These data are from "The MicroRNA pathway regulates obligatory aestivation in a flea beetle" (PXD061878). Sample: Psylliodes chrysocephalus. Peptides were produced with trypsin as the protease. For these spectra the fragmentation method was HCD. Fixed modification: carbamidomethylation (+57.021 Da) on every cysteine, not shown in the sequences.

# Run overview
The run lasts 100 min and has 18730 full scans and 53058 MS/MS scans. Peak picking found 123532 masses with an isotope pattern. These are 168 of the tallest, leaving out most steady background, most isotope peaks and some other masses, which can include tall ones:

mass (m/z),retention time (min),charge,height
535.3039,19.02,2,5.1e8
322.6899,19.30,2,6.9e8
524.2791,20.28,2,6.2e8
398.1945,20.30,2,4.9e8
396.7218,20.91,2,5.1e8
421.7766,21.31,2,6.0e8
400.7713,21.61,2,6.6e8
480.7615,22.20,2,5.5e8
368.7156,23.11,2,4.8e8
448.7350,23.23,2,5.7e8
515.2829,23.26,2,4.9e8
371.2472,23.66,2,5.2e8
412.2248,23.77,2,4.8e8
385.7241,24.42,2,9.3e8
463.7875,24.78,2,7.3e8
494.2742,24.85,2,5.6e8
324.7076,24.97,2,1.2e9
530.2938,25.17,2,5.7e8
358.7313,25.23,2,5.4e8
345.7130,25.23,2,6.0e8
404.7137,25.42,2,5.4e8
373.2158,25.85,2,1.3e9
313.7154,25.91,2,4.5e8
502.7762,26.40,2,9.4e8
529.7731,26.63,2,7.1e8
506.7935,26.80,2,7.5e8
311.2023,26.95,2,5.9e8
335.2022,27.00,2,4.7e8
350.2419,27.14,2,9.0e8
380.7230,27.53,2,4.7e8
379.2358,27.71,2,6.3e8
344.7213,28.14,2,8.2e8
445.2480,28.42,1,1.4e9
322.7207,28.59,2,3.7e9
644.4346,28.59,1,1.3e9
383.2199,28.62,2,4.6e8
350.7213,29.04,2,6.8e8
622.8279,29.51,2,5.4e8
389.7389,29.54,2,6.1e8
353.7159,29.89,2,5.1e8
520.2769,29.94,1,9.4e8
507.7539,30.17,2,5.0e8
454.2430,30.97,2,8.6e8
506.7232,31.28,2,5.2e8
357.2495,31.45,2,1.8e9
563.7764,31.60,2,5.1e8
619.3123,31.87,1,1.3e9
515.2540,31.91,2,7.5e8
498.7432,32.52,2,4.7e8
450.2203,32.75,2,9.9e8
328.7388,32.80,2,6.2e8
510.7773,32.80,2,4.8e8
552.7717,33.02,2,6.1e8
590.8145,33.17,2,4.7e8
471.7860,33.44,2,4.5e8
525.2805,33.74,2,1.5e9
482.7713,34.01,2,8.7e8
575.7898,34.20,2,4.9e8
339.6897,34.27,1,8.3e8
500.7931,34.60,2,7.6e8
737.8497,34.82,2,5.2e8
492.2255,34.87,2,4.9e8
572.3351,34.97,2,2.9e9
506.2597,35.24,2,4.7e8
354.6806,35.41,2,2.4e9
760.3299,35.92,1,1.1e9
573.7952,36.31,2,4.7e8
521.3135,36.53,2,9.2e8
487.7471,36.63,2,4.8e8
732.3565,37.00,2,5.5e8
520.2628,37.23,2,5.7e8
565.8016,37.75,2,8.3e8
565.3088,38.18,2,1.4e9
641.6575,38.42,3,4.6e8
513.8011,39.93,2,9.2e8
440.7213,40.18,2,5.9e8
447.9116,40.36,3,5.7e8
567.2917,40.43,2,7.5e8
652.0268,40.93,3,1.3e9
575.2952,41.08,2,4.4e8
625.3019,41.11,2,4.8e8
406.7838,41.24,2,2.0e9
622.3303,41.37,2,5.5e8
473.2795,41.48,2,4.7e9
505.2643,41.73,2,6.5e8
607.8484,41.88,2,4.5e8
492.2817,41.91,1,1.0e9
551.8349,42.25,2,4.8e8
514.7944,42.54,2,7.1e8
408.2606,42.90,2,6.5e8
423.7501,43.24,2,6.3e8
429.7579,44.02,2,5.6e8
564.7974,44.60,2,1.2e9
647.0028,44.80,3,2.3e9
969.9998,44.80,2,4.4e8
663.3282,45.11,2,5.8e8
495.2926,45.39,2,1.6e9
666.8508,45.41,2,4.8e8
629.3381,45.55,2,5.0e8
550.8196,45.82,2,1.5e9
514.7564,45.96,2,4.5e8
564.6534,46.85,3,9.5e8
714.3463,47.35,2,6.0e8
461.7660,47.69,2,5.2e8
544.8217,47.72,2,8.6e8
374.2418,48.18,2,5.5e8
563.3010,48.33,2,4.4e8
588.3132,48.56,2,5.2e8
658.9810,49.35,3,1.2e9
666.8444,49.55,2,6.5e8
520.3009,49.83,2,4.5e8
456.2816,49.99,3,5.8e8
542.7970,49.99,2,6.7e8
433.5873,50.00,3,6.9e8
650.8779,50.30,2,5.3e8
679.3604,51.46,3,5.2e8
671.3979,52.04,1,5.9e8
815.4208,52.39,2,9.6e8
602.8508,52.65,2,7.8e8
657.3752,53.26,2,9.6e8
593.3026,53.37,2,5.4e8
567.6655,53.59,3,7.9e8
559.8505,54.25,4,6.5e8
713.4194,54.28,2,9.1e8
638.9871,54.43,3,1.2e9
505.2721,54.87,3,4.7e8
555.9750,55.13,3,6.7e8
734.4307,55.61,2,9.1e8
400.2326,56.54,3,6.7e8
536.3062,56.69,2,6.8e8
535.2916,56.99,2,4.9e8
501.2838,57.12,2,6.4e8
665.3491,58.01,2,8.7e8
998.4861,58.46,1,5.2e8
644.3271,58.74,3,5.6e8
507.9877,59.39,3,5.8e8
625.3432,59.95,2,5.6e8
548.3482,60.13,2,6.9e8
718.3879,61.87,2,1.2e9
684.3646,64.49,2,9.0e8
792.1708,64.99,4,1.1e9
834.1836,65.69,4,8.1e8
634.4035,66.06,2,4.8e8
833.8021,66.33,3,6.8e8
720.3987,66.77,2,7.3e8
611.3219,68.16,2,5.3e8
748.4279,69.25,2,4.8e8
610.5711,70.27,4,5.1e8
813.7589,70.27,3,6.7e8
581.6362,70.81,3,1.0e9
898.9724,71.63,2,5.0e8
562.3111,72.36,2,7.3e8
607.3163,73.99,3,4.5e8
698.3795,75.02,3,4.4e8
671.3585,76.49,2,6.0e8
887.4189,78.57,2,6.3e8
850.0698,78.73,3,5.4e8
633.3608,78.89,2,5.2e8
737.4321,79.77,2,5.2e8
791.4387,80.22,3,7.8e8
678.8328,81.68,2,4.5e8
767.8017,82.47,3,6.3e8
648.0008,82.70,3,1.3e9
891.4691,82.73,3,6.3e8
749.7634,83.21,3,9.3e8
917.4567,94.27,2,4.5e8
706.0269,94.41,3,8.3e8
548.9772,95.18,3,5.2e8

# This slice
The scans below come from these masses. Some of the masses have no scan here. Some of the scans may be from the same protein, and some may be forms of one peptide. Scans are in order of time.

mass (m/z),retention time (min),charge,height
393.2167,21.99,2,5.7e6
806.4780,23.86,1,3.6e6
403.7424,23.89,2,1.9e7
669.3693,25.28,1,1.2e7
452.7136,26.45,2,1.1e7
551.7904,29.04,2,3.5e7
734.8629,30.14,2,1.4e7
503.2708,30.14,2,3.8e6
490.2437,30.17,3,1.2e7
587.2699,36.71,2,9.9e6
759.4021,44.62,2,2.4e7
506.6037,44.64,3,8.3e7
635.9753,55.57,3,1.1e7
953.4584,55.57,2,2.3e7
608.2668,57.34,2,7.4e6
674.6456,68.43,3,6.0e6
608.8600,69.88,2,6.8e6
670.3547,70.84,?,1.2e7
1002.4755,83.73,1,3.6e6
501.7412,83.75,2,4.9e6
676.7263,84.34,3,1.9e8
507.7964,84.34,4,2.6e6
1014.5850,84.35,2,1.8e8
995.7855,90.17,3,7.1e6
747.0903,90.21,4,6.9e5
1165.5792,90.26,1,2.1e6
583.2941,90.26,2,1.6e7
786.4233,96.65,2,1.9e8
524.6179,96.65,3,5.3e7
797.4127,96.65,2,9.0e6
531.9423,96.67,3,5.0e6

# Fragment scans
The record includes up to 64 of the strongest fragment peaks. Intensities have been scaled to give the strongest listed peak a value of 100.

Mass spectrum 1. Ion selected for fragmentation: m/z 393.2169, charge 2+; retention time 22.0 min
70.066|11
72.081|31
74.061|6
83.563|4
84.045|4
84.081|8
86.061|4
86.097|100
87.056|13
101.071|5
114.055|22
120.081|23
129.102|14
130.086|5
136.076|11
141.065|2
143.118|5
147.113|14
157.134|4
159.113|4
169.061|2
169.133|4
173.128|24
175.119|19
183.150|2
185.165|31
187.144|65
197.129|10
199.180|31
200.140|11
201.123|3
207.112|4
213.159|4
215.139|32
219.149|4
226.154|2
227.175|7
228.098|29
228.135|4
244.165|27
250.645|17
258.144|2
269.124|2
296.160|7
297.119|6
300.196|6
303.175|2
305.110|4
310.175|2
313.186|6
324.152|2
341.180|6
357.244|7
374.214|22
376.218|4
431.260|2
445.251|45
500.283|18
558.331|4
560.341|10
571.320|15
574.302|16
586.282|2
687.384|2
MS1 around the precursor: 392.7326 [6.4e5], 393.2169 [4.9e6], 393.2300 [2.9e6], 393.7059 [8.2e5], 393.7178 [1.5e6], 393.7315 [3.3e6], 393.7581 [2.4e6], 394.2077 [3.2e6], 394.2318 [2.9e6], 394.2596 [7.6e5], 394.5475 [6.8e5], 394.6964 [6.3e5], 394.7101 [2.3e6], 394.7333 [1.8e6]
Best match: (ac)-ANIAAQR
Assignment confidence: confident
Matched peaks: 84.045 [imm(Q-NH3)]; 86.061 [a1]; 86.097 [imm(L/I)]; 87.056 [imm(N)]; 101.071 [imm(Q)]; 114.055 [b1]; 175.119 [y1]; 228.098 [b2]; 303.175 [y2]; 313.186 [a3]; 324.152 [b3-NH3]; 341.180 [b3]; 374.214 [y3]; 445.251 [y4]; 558.331 [y5]

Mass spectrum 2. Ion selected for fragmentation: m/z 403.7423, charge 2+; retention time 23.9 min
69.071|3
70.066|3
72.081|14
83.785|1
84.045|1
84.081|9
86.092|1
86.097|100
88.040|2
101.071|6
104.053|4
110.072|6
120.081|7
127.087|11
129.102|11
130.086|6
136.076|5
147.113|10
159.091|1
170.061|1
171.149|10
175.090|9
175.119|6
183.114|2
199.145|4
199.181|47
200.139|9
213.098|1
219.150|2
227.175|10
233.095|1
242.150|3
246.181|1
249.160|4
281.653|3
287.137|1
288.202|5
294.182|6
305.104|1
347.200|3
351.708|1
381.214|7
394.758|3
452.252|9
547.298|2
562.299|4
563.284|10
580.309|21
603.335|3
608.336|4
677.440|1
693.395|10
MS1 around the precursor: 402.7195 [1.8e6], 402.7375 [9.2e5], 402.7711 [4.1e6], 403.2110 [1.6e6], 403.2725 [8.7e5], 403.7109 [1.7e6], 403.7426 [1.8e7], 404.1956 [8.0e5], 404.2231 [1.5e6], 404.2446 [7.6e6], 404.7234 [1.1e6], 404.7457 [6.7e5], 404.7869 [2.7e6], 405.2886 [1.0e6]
Best match: ILQASFK
Assignment confidence: confident
Matched peaks: 84.045 [imm(Q-NH3)]; 84.081 [imm(K-NH3)]; 86.097 [imm(L/I)]; 101.071 [imm(Q)]; 120.081 [imm(F)]; 129.102 [y1-H2O]; 130.086 [y1-NH3]; 147.113 [y1]; 199.181 [a2]; 227.175 [b2]; 242.150 [internal-LQ]; 281.653 [y5-H2O^2]; 287.137 [internal-QAS]; 294.182 [y2]; 347.200 [y6^2]; 381.214 [y3]; 452.252 [y4]; 562.299 [y5-H2O]; 563.284 [y5-NH3]; 580.309 [y5]; 693.395 [y6]

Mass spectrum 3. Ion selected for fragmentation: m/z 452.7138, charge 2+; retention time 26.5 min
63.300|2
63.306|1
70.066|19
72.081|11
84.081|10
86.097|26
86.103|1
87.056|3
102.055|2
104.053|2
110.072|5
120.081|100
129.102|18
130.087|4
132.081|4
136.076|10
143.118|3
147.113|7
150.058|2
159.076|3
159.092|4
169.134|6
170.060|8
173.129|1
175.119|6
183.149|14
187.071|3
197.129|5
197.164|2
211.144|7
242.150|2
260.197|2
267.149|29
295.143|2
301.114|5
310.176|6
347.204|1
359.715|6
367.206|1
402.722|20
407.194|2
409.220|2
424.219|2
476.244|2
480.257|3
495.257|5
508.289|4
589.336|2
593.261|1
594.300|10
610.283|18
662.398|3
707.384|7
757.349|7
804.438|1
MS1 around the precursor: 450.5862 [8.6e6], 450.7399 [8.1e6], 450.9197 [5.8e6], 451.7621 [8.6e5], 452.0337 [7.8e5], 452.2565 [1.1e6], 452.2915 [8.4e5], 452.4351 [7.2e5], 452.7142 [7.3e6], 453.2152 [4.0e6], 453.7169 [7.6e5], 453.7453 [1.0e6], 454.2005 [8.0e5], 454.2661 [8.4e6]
Best match: FFDANYK
Assignment confidence: confident
Matched peaks: 84.081 [imm(K-NH3)]; 87.056 [imm(N)]; 120.081 [imm(F)]; 129.102 [y1-H2O]; 130.087 [y1-NH3]; 136.076 [imm(Y)]; 147.113 [y1]; 159.076 [internal-DA-CO]; 187.071 [internal-DA]; 267.149 [a2]; 295.143 [b2]; 301.114 [internal-DAN]; 310.176 [y2]; 407.194 [y3-NH3]; 424.219 [y3]; 495.257 [y4]; 593.261 [y5-NH3]; 610.283 [y5]; 757.349 [y6]

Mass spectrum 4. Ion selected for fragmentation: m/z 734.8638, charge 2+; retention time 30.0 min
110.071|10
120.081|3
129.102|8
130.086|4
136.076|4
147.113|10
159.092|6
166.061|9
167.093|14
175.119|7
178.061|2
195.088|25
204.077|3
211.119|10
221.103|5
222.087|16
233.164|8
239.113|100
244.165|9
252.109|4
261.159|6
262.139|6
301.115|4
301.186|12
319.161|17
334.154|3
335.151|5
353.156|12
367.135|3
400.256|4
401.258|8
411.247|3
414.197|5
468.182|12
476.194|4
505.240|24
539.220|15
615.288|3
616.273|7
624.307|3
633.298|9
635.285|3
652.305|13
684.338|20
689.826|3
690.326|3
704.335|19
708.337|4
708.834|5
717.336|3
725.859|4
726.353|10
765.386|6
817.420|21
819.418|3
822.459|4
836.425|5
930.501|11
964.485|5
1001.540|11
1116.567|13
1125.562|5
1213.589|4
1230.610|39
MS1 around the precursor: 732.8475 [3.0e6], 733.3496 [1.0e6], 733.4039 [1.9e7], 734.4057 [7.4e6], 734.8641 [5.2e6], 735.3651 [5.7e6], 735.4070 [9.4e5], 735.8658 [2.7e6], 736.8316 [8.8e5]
Best match: THNDAILAQWGDK
Assignment confidence: confident
Matched peaks: 110.071 [imm(H)]; 129.102 [y1-H2O]; 130.086 [y1-NH3]; 147.113 [y1]; 159.092 [imm(W)]; 211.119 [a2]; 221.103 [b2-H2O]; 239.113 [b2]; 252.109 [internal-HN]; 262.139 [y2]; 301.115 [internal-NDA]; 319.161 [y3]; 353.156 [b3]; 367.135 [internal-HND]; 414.197 [internal-NDAI]; 468.182 [b4]; 505.240 [y4]; 539.220 [b5]; 615.288 [y5-H2O]; 616.273 [y5-NH3]; 624.307 [a6]; 633.298 [y5]; 652.305 [b6]; 684.338 [y12^2]; 704.335 [y6]; 725.859 [prec-H2O^2]; 726.353 [prec-NH3^2]; 765.386 [b7]; 817.420 [y7]; 836.425 [b8]; 930.501 [y8]; 964.485 [b9]; 1001.540 [y9]; 1116.567 [y10]; 1213.589 [y11-NH3]; 1230.610 [y11]

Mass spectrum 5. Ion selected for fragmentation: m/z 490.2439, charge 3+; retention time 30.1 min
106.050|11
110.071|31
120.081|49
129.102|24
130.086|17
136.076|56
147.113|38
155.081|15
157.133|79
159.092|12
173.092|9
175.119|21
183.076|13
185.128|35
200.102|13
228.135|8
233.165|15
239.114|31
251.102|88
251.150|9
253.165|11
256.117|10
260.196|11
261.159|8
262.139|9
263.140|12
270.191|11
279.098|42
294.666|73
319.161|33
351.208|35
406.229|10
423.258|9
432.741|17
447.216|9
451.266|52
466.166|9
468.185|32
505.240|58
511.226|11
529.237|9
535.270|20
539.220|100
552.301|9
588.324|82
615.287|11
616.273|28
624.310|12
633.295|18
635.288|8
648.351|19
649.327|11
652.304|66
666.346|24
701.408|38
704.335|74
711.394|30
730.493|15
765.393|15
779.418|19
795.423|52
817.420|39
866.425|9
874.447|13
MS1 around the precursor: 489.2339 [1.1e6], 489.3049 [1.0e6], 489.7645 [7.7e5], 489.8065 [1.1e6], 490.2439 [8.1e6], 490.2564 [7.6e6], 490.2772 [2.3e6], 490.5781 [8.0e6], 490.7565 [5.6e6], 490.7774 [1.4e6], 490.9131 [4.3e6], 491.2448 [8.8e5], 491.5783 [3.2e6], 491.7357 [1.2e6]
The same neutral mass as scan 4, at another charge and at about the same time. Shared peaks include scan 4's b7, y1, y2, y3, y4, y5, y6 and y7.
Best match: THNDAILAQWGDK
Assignment confidence: confident
Matched peaks: 110.071 [imm(H)]; 129.102 [y1-H2O]; 130.086 [y1-NH3]; 147.113 [y1]; 159.092 [imm(W)]; 239.114 [b2]; 262.139 [y2]; 319.161 [y3]; 468.185 [b4]; 505.240 [y4]; 511.226 [a5]; 539.220 [b5]; 615.287 [y5-H2O]; 616.273 [y5-NH3]; 624.310 [a6]; 633.295 [y5]; 652.304 [b6]; 704.335 [y6]; 765.393 [b7]; 817.420 [y7]

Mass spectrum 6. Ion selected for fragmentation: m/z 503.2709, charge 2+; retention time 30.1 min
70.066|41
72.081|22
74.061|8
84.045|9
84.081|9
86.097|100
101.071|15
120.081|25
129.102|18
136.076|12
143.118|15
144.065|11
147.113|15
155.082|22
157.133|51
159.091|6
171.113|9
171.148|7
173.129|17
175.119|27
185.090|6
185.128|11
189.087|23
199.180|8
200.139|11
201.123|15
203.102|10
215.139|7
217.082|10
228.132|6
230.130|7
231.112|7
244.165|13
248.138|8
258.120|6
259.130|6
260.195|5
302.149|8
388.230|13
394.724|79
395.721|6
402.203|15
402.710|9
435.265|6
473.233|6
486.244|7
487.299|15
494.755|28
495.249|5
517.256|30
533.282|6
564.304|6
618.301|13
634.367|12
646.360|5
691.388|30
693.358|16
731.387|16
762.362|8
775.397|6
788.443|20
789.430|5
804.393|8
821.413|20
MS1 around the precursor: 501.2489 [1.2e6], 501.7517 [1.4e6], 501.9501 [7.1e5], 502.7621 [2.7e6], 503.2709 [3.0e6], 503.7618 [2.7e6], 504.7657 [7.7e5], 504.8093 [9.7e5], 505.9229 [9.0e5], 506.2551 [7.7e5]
Best match: AIQEEFIR
Assignment confidence: confident
Matched peaks: 84.045 [imm(E-H2O)]; 86.097 [imm(L/I)]; 101.071 [imm(Q)]; 120.081 [imm(F)]; 157.133 [a2]; 175.119 [y1]; 185.128 [b2]; 402.203 [y6-H2O^2]; 435.265 [y3]; 494.755 [prec-NH3^2]; 693.358 [y5]; 804.393 [y6-NH3]; 821.413 [y6]
Apparently also in the isolation window: DTPGFVVNR/2 at m/z 502.76, with 217.082 [b2]; 388.230 [y3]; 487.299 [y4]; 634.367 [y5]; 691.388 [y6]; 788.443 [y7]

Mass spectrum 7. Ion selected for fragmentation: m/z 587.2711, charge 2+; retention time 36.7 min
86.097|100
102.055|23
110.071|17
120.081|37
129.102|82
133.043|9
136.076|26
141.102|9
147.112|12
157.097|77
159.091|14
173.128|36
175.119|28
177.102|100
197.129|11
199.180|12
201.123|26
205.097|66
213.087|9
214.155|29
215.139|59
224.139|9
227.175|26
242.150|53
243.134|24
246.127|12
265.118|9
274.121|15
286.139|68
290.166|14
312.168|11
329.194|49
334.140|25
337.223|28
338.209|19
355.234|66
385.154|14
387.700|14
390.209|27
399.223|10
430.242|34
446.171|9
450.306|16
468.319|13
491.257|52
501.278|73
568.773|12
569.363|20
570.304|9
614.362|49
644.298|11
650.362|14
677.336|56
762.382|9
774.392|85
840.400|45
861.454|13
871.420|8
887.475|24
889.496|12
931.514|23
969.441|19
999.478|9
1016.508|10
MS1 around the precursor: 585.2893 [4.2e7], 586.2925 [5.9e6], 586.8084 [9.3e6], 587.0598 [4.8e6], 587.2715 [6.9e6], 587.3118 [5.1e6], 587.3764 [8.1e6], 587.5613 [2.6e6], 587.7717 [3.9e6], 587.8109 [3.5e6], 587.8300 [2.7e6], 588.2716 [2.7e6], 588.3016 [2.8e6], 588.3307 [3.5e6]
Best match: GFEYWTGGTR
Assignment confidence: confident
Matched peaks: 102.055 [imm(E)]; 120.081 [imm(F)]; 136.076 [imm(Y)]; 159.091 [imm(W)]; 175.119 [y1]; 177.102 [a2]; 205.097 [b2]; 334.140 [b3]; 390.209 [y4]; 491.257 [y5]; 677.336 [y6]; 840.400 [y7]; 969.441 [y8]
Apparently also in the isolation window: GVEICIATPGR/2 at m/z 586.81, with 157.097 [b2]; 286.139 [b3]; 329.194 [y3]; 399.223 [b4]; 430.242 [y4]; 501.278 [y5]; 614.362 [y6]; 774.392 [y7]; 887.475 [y8]

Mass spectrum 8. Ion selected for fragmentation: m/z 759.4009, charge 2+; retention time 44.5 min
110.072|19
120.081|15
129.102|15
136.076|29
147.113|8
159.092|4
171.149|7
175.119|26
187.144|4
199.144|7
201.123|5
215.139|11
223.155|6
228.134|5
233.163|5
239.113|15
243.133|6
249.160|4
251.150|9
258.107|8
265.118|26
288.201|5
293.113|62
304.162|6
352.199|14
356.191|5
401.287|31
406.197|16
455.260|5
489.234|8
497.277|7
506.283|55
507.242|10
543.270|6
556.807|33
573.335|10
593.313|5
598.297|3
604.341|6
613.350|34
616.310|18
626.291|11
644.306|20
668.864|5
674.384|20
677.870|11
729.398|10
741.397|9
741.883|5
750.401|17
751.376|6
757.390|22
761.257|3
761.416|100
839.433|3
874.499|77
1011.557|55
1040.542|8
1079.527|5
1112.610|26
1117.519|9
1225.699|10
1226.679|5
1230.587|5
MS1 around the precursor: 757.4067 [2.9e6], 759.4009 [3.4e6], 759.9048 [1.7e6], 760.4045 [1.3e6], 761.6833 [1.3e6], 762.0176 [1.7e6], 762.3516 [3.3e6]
Best match: YELTHLSTGDLLR
Assignment confidence: confident
Matched peaks: 110.072 [imm(H)]; 136.076 [imm(Y)]; 175.119 [y1]; 187.144 [internal-LT-CO]; 201.123 [internal-LS]; 215.139 [internal-LT]; 223.155 [internal-HL-CO]; 239.113 [internal-TH]; 243.133 [internal-EL]; 251.150 [internal-HL]; 265.118 [a2]; 288.201 [y2]; 293.113 [b2]; 352.199 [internal-LTH]; 401.287 [y3]; 406.197 [b3]; 489.234 [b4-H2O]; 497.277 [y9-H2O^2]; 506.283 [y9^2]; 507.242 [b4]; 556.807 [y10^2]; 573.335 [y5]; 604.341 [y11-H2O^2]; 613.350 [y11^2]; 616.310 [a5]; 626.291 [b5-H2O]; 644.306 [b5]; 668.864 [y12-H2O^2]; 674.384 [y6]; 677.870 [y12^2]; 729.398 [a6]; 750.401 [prec-H2O^2]; 757.390 [b6]; 761.416 [y7]; 874.499 [y8]; 1011.557 [y9]; 1112.610 [y10]; 1117.519 [b10]; 1225.699 [y11]

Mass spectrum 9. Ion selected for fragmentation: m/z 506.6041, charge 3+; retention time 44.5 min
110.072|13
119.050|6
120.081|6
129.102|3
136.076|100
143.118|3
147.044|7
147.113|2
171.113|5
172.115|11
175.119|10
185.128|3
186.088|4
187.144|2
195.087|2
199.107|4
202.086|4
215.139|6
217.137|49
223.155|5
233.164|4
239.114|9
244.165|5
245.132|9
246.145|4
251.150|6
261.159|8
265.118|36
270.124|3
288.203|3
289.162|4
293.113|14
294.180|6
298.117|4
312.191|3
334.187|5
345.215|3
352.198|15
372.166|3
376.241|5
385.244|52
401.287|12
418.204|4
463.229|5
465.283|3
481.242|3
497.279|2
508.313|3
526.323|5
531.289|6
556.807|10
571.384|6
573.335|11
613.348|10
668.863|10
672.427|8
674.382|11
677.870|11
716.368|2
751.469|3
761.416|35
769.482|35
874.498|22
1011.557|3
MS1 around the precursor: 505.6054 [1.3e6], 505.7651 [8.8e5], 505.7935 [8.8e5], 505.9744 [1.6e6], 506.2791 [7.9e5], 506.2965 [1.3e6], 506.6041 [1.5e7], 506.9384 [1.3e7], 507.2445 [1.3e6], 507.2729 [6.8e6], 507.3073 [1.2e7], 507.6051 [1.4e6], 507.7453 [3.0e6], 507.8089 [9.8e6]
Same neutral mass as scan 8, at another charge and at about the same time. Shared peaks include scan 8's y5, y6, y7, y8, y9, y10^2, y11^2 and y12^2.
Best match: YELTHLSTGDLLR
Assignment confidence: confident
Matched peaks: 110.072 [imm(H)]; 136.076 [imm(Y)]; 175.119 [y1]; 187.144 [internal-LT-CO]; 215.139 [internal-LT]; 223.155 [internal-HL-CO]; 239.114 [internal-TH]; 251.150 [internal-HL]; 265.118 [a2]; 288.203 [y2]; 293.113 [b2]; 334.187 [internal-LTH-H2O]; 352.198 [internal-LTH]; 401.287 [y3]; 465.283 [internal-LTHL]; 481.242 [internal-ELTH]; 497.279 [y9-H2O^2]; 556.807 [y10^2]; 573.335 [y5]; 613.348 [y11^2]; 668.863 [y12-H2O^2]; 674.382 [y6]; 677.870 [y12^2]; 761.416 [y7]; 874.498 [y8]; 1011.557 [y9]

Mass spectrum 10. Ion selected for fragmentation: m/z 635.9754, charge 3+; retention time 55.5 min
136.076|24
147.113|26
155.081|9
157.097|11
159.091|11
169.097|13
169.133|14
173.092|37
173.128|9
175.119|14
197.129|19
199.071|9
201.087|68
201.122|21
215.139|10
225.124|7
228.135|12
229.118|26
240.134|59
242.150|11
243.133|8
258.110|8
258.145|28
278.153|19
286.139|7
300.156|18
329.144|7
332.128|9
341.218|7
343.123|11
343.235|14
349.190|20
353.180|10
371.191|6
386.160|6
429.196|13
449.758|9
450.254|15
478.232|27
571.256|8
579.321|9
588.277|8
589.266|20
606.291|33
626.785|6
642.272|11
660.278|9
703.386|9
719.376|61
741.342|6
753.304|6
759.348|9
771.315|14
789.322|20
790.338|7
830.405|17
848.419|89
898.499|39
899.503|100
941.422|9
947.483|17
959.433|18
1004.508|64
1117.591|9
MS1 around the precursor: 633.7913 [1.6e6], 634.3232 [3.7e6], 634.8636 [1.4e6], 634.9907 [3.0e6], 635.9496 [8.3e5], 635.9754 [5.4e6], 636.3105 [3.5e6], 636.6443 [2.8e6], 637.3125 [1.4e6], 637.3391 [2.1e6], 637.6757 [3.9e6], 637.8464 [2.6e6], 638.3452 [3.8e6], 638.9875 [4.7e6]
Best match: AEVESGSELGVELQEAMK
Assignment confidence: confident
Matched peaks: 147.113 [y1]; 157.097 [internal-GV]; 173.092 [a2]; 201.087 [b2]; 201.122 [internal-EV-CO]; 215.139 [internal-EL-CO]; 225.124 [internal-EL-H2O]; 229.118 [internal-EV]; 242.150 [internal-LQ]; 243.133 [internal-EL]; 258.110 [internal-QE]; 278.153 [y2]; 286.139 [internal-GVE]; 300.156 [b3]; 329.144 [internal-QEA]; 332.128 [internal-EAM]; 349.190 [y3]; 353.180 [internal-ELQ-H2O]; 371.191 [internal-ELQ]; 429.196 [b4]; 478.232 [y4]; 588.277 [y5-H2O]; 589.266 [y5-NH3]; 606.291 [y5]; 642.272 [b7-H2O]; 660.278 [b7]; 719.376 [y6]; 771.315 [b8-H2O]; 789.322 [b8]; 830.405 [y7-H2O]; 848.419 [y7]; 941.422 [b10-H2O]; 947.483 [y8]; 959.433 [b10]; 1004.508 [y9]; 1117.591 [y10]

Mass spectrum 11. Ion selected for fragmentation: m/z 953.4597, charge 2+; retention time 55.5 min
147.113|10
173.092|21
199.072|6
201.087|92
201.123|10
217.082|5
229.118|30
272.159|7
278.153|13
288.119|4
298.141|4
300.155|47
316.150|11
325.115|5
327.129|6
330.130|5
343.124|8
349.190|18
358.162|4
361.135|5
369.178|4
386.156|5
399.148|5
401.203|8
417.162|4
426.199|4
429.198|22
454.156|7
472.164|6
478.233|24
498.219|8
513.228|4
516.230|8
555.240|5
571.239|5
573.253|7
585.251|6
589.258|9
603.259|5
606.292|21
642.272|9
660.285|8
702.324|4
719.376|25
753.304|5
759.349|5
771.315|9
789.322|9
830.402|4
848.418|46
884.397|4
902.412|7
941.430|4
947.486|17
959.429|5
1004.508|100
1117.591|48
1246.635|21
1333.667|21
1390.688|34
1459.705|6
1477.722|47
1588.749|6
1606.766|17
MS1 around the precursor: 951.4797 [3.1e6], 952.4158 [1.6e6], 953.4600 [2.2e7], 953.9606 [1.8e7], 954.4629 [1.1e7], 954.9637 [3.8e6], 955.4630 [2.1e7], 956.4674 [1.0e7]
The same neutral mass as scan 10, in a different charge state and at about the same time. Recurring here: that scan's y3, y4, y5, y6, y7, y8, y9 and y10.
Best match: AEVESGSELGVELQEAMK
Assignment confidence: confident
Matched peaks: 147.113 [y1]; 173.092 [a2]; 199.072 [internal-ES-H2O]; 201.087 [b2]; 201.123 [internal-EV-CO]; 217.082 [internal-ES]; 229.118 [internal-EV]; 272.159 [a3]; 278.153 [y2]; 298.141 [internal-VES-H2O]; 300.155 [b3]; 316.150 [internal-VES]; 349.190 [y3]; 358.162 [internal-EVE]; 361.135 [internal-ESGS]; 401.203 [a4]; 429.198 [b4]; 478.233 [y4]; 498.219 [b5-H2O]; 516.230 [b5]; 555.240 [b6-H2O]; 573.253 [b6]; 606.292 [y5]; 642.272 [b7-H2O]; 660.285 [b7]; 719.376 [y6]; 771.315 [b8-H2O]; 789.322 [b8]; 830.402 [y7-H2O]; 848.418 [y7]; 884.397 [b9-H2O]; 902.412 [b9]; 941.430 [b10-H2O]; 947.486 [y8]; 959.429 [b10]; 1004.508 [y9]; 1117.591 [y10]; 1246.635 [y11]; 1333.667 [y12]; 1390.688 [y13]; 1459.705 [y14-H2O]; 1477.722 [y14]; 1588.749 [y15-H2O]; 1606.766 [y15]

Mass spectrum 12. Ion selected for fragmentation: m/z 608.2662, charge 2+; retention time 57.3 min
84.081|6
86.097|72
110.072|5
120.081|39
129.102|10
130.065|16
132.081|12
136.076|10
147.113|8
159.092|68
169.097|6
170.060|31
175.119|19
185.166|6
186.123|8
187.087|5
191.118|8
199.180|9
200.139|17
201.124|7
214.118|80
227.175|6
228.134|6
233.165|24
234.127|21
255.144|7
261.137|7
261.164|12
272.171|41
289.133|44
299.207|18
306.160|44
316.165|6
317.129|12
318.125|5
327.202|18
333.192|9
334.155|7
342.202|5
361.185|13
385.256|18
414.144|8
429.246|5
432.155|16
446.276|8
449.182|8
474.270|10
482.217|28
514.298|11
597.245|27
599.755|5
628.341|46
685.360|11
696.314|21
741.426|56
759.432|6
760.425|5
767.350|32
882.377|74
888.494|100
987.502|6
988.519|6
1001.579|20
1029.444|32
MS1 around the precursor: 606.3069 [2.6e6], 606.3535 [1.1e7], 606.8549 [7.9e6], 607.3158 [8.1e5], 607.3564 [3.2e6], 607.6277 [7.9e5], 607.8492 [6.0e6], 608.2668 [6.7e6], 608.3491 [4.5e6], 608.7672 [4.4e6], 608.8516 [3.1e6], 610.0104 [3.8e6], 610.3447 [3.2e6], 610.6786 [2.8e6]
Best match: WFDAVDFCR
Assignment confidence: confident
Matched peaks: 120.081 [imm(F)]; 159.092 [imm(W)]; 175.119 [y1]; 306.160 [a2]; 318.125 [y2-NH3]; 334.155 [b2]; 449.182 [b3]; 482.217 [y3]; 597.245 [y4]; 599.755 [prec-NH3^2]; 696.314 [y5]; 767.350 [y6]; 882.377 [y7]; 1029.444 [y8]
Apparently also in the isolation window: GGVIFINEIPR/2 at m/z 607.85, with 214.118 [b3]; 272.171 [y2]; 327.202 [b4]; 385.256 [y3]; 474.270 [b5]; 514.298 [y4]; 628.341 [y5]; 741.426 [y6]; 888.494 [y7]; 1001.579 [y8]

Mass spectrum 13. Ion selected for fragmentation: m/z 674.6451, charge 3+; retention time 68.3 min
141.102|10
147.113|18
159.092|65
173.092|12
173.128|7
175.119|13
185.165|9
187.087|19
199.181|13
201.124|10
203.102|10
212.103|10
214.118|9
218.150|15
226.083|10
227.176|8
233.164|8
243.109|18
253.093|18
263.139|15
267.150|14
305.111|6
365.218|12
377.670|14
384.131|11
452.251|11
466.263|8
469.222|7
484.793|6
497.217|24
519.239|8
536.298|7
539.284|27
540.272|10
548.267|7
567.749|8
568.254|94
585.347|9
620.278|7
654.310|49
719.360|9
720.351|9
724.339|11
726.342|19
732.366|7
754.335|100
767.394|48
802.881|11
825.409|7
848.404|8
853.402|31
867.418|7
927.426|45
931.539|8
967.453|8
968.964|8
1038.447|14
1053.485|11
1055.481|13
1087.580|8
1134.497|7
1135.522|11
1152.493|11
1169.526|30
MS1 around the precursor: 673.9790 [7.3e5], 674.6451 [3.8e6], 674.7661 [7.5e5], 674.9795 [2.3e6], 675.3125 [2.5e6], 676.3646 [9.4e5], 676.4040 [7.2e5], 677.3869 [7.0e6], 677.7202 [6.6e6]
Best match: HDMLAWVNQCLDSSFAK
Assignment confidence: confident
Matched peaks: 147.113 [y1]; 159.092 [imm(W)]; 201.124 [y2-NH3]; 214.118 [internal-VN]; 218.150 [y2]; 243.109 [internal-NQ]; 253.093 [b2]; 365.218 [y3]; 377.670 [b6^2]; 384.131 [b3]; 452.251 [y4]; 469.222 [a4]; 497.217 [b4]; 519.239 [y9-H2O^2]; 539.284 [y5]; 568.254 [b5]; 654.310 [y6]; 726.342 [a6]; 754.335 [b6]; 767.394 [y7]; 825.409 [a7]; 853.402 [b7]; 927.426 [y8]; 967.453 [b8]; 1038.447 [y9-NH3]; 1055.481 [y9]; 1152.493 [y10-NH3]; 1169.526 [y10]

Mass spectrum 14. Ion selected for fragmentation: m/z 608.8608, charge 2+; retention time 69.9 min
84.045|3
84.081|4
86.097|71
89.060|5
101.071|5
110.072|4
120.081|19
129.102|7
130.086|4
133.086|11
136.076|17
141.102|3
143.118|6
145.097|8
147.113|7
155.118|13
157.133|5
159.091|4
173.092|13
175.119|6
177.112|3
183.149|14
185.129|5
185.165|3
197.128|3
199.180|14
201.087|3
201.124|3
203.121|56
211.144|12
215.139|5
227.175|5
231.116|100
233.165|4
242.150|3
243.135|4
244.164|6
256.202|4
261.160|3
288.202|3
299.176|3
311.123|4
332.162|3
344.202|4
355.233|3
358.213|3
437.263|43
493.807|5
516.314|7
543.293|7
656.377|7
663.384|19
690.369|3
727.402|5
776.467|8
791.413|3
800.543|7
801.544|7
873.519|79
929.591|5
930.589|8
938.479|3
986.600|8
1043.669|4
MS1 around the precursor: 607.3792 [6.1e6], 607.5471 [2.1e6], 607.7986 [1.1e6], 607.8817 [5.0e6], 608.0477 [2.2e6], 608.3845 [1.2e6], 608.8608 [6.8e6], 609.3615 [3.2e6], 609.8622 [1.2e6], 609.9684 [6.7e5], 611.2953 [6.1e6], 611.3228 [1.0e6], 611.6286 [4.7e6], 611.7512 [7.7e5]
Best match: VMIPLFGQLAK
Assignment confidence: confident
Matched peaks: 84.045 [imm(Q-NH3)]; 84.081 [imm(K-NH3)]; 86.097 [imm(L/I)]; 101.071 [imm(Q)]; 120.081 [imm(F)]; 129.102 [y1-H2O]; 130.086 [y1-NH3]; 147.113 [y1]; 157.133 [internal-LA-CO]; 183.149 [internal-IP-CO]; 185.129 [internal-LA]; 201.124 [y2-NH3]; 203.121 [a2]; 211.144 [internal-IP]; 231.116 [b2]; 233.165 [internal-LF-CO]; 242.150 [internal-QL]; 261.160 [internal-LF]; 344.202 [b3]; 358.213 [internal-PLF]; 437.263 [y8^2]; 493.807 [y9^2]; 516.314 [y5]; 543.293 [internal-PLFGQ]; 656.377 [internal-PLFGQL]; 663.384 [y6]; 776.467 [y7]; 873.519 [y8]; 986.600 [y9]

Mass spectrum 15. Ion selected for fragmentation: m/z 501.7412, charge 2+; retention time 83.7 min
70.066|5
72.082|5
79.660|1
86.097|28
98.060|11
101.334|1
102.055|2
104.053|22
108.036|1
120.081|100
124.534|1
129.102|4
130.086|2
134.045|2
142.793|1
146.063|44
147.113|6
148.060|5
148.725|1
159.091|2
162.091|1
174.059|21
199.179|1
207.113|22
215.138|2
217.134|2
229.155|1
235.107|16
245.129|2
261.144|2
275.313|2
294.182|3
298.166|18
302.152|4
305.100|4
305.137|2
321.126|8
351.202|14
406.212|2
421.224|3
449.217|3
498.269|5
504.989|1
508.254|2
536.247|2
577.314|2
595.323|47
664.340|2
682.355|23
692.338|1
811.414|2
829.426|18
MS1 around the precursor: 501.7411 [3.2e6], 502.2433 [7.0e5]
Best match: (ac)-MFSPFGFK
Assignment confidence: confident
Matched peaks: 70.066 [imm(P)]; 104.053 [imm(M)]; 120.081 [imm(F)]; 129.102 [y1-H2O]; 130.086 [y1-NH3]; 146.063 [a1]; 147.113 [y1]; 174.059 [b1]; 207.113 [internal-FS-CO]; 217.134 [internal-PF-CO]; 235.107 [internal-FS]; 245.129 [internal-PF]; 294.182 [y2]; 298.166 [y5^2]; 302.152 [internal-PFG]; 321.126 [b2]; 351.202 [y3]; 406.212 [y7-H2O^2]; 449.217 [internal-PFGF]; 498.269 [y4]; 595.323 [y5]; 664.340 [y6-H2O]; 682.355 [y6]; 811.414 [y7-H2O]; 829.426 [y7]

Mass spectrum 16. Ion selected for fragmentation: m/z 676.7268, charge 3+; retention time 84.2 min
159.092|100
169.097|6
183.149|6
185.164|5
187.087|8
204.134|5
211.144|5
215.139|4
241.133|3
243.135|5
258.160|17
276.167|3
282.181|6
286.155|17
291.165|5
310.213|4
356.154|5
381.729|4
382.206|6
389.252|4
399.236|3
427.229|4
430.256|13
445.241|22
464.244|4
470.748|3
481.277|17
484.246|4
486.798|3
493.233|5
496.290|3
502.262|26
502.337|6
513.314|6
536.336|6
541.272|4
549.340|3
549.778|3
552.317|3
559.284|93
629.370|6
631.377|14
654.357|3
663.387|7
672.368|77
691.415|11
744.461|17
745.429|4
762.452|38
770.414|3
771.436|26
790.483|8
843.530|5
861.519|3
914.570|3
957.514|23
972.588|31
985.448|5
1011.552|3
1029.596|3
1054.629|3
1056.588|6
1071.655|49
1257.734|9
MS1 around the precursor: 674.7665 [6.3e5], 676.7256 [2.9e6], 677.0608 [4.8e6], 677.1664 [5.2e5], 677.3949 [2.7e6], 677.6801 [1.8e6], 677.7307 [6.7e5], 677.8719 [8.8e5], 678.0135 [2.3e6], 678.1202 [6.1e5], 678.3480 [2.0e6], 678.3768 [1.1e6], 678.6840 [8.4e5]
Best match: APIPGLNVPIVWVLGGPGSGK
Assignment confidence: confident
Matched peaks: 159.092 [imm(W)]; 169.097 [b2]; 183.149 [internal-PI-CO]; 204.134 [y2]; 211.144 [internal-PI]; 258.160 [internal-VW-CO]; 282.181 [b3]; 286.155 [internal-VW]; 291.165 [y3]; 310.213 [internal-VPI]; 382.206 [internal-PGLN]; 399.236 [internal-IVW]; 427.229 [y5-H2O]; 445.241 [y5]; 470.748 [y10-NH3^2]; 481.277 [internal-PGLNV]; 484.246 [y6-H2O]; 496.290 [internal-PIVW]; 502.262 [y6]; 541.272 [y7-H2O]; 549.340 [b6]; 559.284 [y7]; 654.357 [y8-H2O]; 663.387 [b7]; 672.368 [y8]; 745.429 [b8-NH3]; 762.452 [b8]; 771.436 [y9]; 957.514 [y10]; 972.588 [b10]; 1054.629 [b11-NH3]; 1056.588 [y11]; 1071.655 [b11]; 1257.734 [b12]

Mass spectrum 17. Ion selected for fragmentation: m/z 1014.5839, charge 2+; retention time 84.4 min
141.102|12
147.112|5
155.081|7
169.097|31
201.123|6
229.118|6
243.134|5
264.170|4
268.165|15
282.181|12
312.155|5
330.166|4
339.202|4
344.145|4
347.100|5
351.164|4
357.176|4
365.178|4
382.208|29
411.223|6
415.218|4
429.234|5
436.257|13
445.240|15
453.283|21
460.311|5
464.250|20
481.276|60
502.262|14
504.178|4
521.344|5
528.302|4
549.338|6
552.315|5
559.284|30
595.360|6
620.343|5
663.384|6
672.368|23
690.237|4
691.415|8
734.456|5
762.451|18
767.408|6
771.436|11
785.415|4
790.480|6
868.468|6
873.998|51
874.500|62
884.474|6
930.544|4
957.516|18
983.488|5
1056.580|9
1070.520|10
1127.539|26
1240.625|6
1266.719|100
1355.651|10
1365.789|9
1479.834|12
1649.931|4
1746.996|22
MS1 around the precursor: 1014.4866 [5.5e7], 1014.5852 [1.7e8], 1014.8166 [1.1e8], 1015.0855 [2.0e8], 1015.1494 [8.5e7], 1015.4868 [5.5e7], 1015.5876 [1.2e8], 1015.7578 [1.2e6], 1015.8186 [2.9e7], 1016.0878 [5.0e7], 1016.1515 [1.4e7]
The same neutral mass as scan 16, in a different charge state and at about the same time. The peaks in common include that scan's b8, y5, y6, y7, y8, y9, y10 and y11.
Best match: APIPGLNVPIVWVLGGPGSGK
Assignment confidence: confident
Matched peaks: 141.102 [a2]; 147.112 [y1]; 155.081 [internal-PG]; 169.097 [b2]; 264.170 [b3-H2O]; 268.165 [internal-IPG]; 282.181 [b3]; 382.208 [internal-PGLN]; 436.257 [b5]; 445.240 [y5]; 481.276 [internal-PGLNV]; 502.262 [y6]; 521.344 [a6]; 549.338 [b6]; 559.284 [y7]; 595.360 [internal-PIVWV]; 663.384 [b7]; 672.368 [y8]; 734.456 [a8]; 762.451 [b8]; 771.436 [y9]; 873.998 [y18^2]; 874.500 [y18^2 M+1]; 930.544 [y19^2]; 957.516 [y10]; 1056.580 [y11]; 1266.719 [y13]; 1365.789 [y14]; 1479.834 [y15]; 1649.931 [y17]; 1746.996 [y18]

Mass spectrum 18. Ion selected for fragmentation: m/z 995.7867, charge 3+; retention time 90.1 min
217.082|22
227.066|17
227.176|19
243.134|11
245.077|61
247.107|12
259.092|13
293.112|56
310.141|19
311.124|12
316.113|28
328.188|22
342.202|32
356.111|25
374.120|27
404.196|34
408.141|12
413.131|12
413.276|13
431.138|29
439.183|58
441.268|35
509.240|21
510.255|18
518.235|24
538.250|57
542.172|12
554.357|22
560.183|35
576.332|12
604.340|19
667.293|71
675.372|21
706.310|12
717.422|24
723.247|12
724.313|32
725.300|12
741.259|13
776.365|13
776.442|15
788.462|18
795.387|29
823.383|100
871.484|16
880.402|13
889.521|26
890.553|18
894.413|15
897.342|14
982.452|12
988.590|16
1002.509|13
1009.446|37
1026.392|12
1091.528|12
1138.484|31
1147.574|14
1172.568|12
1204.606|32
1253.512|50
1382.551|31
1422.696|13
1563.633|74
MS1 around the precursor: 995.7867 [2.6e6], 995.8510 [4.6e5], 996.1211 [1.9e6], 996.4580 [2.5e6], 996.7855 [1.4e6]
Best match: ILDVLYATEEGFAPPDEVEGVGEEDEY
Assignment confidence: confident
Matched peaks: 227.176 [b2]; 293.112 [y2-H2O]; 310.141 [internal-PPD]; 311.124 [y2]; 316.113 [internal-EEG]; 328.188 [internal-LDV]; 342.202 [b3]; 356.111 [internal-EED-H2O]; 374.120 [internal-EED]; 408.141 [y3-H2O]; 413.276 [a4]; 431.138 [internal-GEED]; 439.183 [internal-PPDE]; 441.268 [b4]; 538.250 [internal-PPDEV]; 554.357 [b5]; 667.293 [internal-PPDEVE]; 717.422 [b6]; 723.247 [y6-H2O]; 741.259 [y6]; 788.462 [b7]; 871.484 [b8-H2O]; 897.342 [y8]; 1026.392 [y9]; 1147.574 [b10]; 1204.606 [b11]; 1422.696 [b13]; 1563.633 [y14]

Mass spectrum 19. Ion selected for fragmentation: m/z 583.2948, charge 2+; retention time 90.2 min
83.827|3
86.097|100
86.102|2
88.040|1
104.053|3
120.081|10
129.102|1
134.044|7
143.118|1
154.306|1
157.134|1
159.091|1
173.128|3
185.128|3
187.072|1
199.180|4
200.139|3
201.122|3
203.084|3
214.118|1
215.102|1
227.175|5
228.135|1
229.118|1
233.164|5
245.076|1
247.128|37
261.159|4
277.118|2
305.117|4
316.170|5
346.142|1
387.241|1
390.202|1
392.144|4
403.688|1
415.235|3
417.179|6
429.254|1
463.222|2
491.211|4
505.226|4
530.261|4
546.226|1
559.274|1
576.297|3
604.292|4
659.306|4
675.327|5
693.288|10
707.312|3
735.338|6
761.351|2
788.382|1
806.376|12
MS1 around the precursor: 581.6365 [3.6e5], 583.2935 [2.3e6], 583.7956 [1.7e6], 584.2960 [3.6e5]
Best match: IFEDVMAILD
Assignment confidence: confident
Matched peaks: 86.097 [imm(L/I)]; 88.040 [imm(D)]; 104.053 [imm(M)]; 120.081 [imm(F)]; 134.044 [y1]; 157.134 [internal-AI-CO]; 185.128 [internal-AI]; 199.180 [internal-IL-CO]; 203.084 [internal-MA]; 215.102 [internal-DV]; 227.175 [internal-IL]; 229.118 [y2-H2O]; 233.164 [a2]; 245.076 [internal-ED]; 247.128 [y2]; 261.159 [b2]; 277.118 [internal-FE]; 316.170 [internal-MAI]; 346.142 [internal-DVM]; 390.202 [b3]; 392.144 [internal-FED]; 415.235 [internal-VMAI]; 417.179 [internal-DVMA]; 429.254 [internal-MAIL]; 491.211 [internal-FEDV]; 505.226 [b4]; 576.297 [a5]; 604.292 [b5]; 735.338 [b6]; 806.376 [b7]

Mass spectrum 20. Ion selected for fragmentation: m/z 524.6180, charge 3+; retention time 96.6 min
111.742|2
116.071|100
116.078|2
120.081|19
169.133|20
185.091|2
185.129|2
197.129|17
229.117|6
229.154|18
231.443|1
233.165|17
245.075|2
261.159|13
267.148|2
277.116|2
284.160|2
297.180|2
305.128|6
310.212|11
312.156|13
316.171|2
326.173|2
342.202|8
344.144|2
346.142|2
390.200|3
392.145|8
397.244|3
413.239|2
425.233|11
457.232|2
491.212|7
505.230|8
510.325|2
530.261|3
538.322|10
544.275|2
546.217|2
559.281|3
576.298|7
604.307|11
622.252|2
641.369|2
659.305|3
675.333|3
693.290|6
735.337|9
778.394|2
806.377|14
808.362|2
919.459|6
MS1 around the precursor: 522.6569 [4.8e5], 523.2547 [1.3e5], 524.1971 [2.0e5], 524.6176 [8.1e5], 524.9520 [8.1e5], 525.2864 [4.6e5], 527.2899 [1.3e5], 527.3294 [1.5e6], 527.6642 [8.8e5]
Relative to scan 19, this peptide measures about 406.26 Da heavier. The peaks in common include scan 19's b2, b3, b4, b6 and b7.
Best match: IFEDVMAILDPVLP
Assignment confidence: confident
Matched peaks: 116.071 [y1]; 120.081 [imm(F)]; 169.133 [internal-PV-CO]; 185.129 [internal-AI]; 197.129 [internal-PV]; 229.117 [internal-LD]; 229.154 [y2]; 233.165 [a2]; 245.075 [internal-ED]; 261.159 [b2]; 277.116 [internal-FE]; 310.212 [y3-H2O]; 312.156 [internal-DPV]; 316.171 [internal-MAI]; 326.173 [internal-LDP]; 342.202 [internal-ILD]; 344.144 [internal-EDV]; 346.142 [internal-DVM]; 390.200 [b3]; 392.145 [internal-FED]; 413.239 [internal-AILD]; 491.212 [internal-FEDV]; 505.230 [b4]; 735.337 [b6]; 806.377 [b7]; 919.459 [b8]

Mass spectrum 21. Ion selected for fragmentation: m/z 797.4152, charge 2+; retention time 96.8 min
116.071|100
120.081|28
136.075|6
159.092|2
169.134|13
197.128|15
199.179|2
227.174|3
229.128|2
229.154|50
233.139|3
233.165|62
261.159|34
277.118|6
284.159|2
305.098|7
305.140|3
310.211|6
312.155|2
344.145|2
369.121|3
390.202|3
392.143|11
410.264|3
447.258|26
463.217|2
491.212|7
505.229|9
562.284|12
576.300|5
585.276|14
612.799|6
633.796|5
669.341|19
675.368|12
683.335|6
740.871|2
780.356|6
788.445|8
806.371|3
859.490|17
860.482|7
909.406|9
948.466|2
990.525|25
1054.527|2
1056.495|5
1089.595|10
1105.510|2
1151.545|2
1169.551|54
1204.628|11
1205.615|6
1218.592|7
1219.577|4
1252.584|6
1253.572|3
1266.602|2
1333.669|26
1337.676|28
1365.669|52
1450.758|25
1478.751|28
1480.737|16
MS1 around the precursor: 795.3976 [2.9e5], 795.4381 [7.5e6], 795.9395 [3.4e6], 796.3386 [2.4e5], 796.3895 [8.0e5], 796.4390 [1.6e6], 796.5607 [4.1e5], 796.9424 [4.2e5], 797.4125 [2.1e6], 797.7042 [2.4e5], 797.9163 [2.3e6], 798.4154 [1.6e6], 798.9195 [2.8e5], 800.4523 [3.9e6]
Compared with scan 20, this peptide measures about 21.98 Da heavier. The peaks in common include scan 20's b2, b3, b4, b7, y1 and y2.
Best match: IFEDVMAILDPVLP + a sodium ion in place of a proton (+21.982 Da) (site open)
Assignment confidence: probable
Matched peaks: 116.071 [y1]; 120.081 [imm(F)]; 169.134 [internal-PV-CO]; 197.128 [internal-PV]; 199.179 [internal-IL-CO]; 227.174 [internal-IL]; 229.154 [y2]; 233.165 [a2]; 261.159 [b2]; 277.118 [internal-FE]; 310.211 [y3-H2O]; 344.145 [internal-EDV]; 390.202 [b3]; 392.143 [internal-FED]; 491.212 [internal-FEDV]; 505.229 [b4]; 562.284 [y5]; 675.368 [y6]; 788.445 [y7]; 806.371 [b7]; 859.490 [y8]; 990.525 [y9]; 1089.595 [y10]; 1151.545 [b10-H2O]; 1169.551 [b10]; 1204.628 [y11]; 1266.602 [b11]; 1333.669 [y12]; 1337.676 [a12]; 1365.669 [b12]; 1450.758 [a13]; 1478.751 [b13]; 1480.737 [y13]

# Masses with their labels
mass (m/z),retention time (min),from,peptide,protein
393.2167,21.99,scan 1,(ac)-ANIAAQR,E2 ubiquitin-conjugating enzyme (A0A9P0CJ24)
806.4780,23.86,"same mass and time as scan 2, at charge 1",ILQASFK,Microtubule-associated protein RP/EB family member 1 (A0A9P0CF06)
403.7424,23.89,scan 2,ILQASFK,Microtubule-associated protein RP/EB family member 1 (A0A9P0CF06)
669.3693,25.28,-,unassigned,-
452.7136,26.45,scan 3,FFDANYK,Microtubule-associated protein RP/EB family member 1 (A0A9P0CF06)
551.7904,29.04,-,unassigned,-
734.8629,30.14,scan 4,THNDAILAQWGDK,Adenylate kinase (A0A9P0GFB1)
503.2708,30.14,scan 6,AIQEEFIR,RING finger protein 17 (A0A9P0D9P1)
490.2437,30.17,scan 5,THNDAILAQWGDK,Adenylate kinase (A0A9P0GFB1)
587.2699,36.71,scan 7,GFEYWTGGTR,C-type lectin domain-containing protein (A0A9P0D938)
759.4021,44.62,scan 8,YELTHLSTGDLLR,Adenylate kinase (A0A9P0GFB1)
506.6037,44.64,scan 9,YELTHLSTGDLLR,Adenylate kinase (A0A9P0GFB1)
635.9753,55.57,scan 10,AEVESGSELGVELQEAMK,Adenylate kinase (A0A9P0GFB1)
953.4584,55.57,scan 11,AEVESGSELGVELQEAMK,Adenylate kinase (A0A9P0GFB1)
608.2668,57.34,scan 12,WFDAVDFCR,C-type lectin domain-containing protein (A0A9P0D938)
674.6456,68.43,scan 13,HDMLAWVNQCLDSSFAK,Microtubule-associated protein RP/EB family member 1 (A0A9P0CF06)
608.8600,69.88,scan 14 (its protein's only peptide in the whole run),VMIPLFGQLAK,Serine/threonine protein phosphatase 2A regulatory subunit (A0A9P0GD40) (rests on one peptide)
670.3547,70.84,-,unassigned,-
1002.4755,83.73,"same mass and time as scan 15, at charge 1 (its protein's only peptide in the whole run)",(ac)-MFSPFGFK,Uncharacterized protein (A0A9P0GFX2) (rests on one peptide)
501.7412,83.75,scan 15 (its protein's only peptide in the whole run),(ac)-MFSPFGFK,Uncharacterized protein (A0A9P0GFX2) (rests on one peptide)
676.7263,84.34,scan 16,APIPGLNVPIVWVLGGPGSGK,Adenylate kinase (A0A9P0GFB1)
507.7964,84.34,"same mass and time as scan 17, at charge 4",APIPGLNVPIVWVLGGPGSGK,Adenylate kinase (A0A9P0GFB1)
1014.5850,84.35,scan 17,APIPGLNVPIVWVLGGPGSGK,Adenylate kinase (A0A9P0GFB1)
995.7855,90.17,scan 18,ILDVLYATEEGFAPPDEVEGVGEEDEY,Microtubule-associated protein RP/EB family member 1 (A0A9P0CF06)
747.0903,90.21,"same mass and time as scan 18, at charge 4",ILDVLYATEEGFAPPDEVEGVGEEDEY,Microtubule-associated protein RP/EB family member 1 (A0A9P0CF06)
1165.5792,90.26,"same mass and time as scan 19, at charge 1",IFEDVMAILD,Adenylate kinase (A0A9P0GFB1)
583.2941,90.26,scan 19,IFEDVMAILD,Adenylate kinase (A0A9P0GFB1)
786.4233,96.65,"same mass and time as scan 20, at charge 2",IFEDVMAILDPVLP,Adenylate kinase (A0A9P0GFB1)
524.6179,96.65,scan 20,IFEDVMAILDPVLP,Adenylate kinase (A0A9P0GFB1)
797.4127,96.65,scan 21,IFEDVMAILDPVLP with a sodium ion in place of a proton (+21.982 Da) (unlocalised),Adenylate kinase (A0A9P0GFB1)
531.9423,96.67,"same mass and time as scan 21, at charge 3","IFEDVMAILDPVLP and a sodium ion in place of a proton (+21.982 Da), position not fixed by the fragments",Adenylate kinase (A0A9P0GFB1)

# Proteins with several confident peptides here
- Scans 2, 3, 13 and 18: 4 peptides of Microtubule-associated protein RP/EB family member 1 (PSYICH_LOCUS1335, A0A9P0CF06). These scans cover residues 18-34, 77-83, 114-120 and 251-277 of its 277 residues.
- Scans 4, 5, 8, 9, 10, 11, 16, 17, 19, 20 and 21: 6 peptides of Adenylate kinase (PSYICH_LOCUS9274, A0A9P0GFB1). These scans cover residues 127-147, 158-188, 281-293 and 306-319 of its 319 residues.
- Scans 7 and 12: 2 peptides of C-type lectin domain-containing protein (PSYICH_LOCUS14281, A0A9P0D938). These scans cover residues 90-98 and 126-135 of its 207 residues.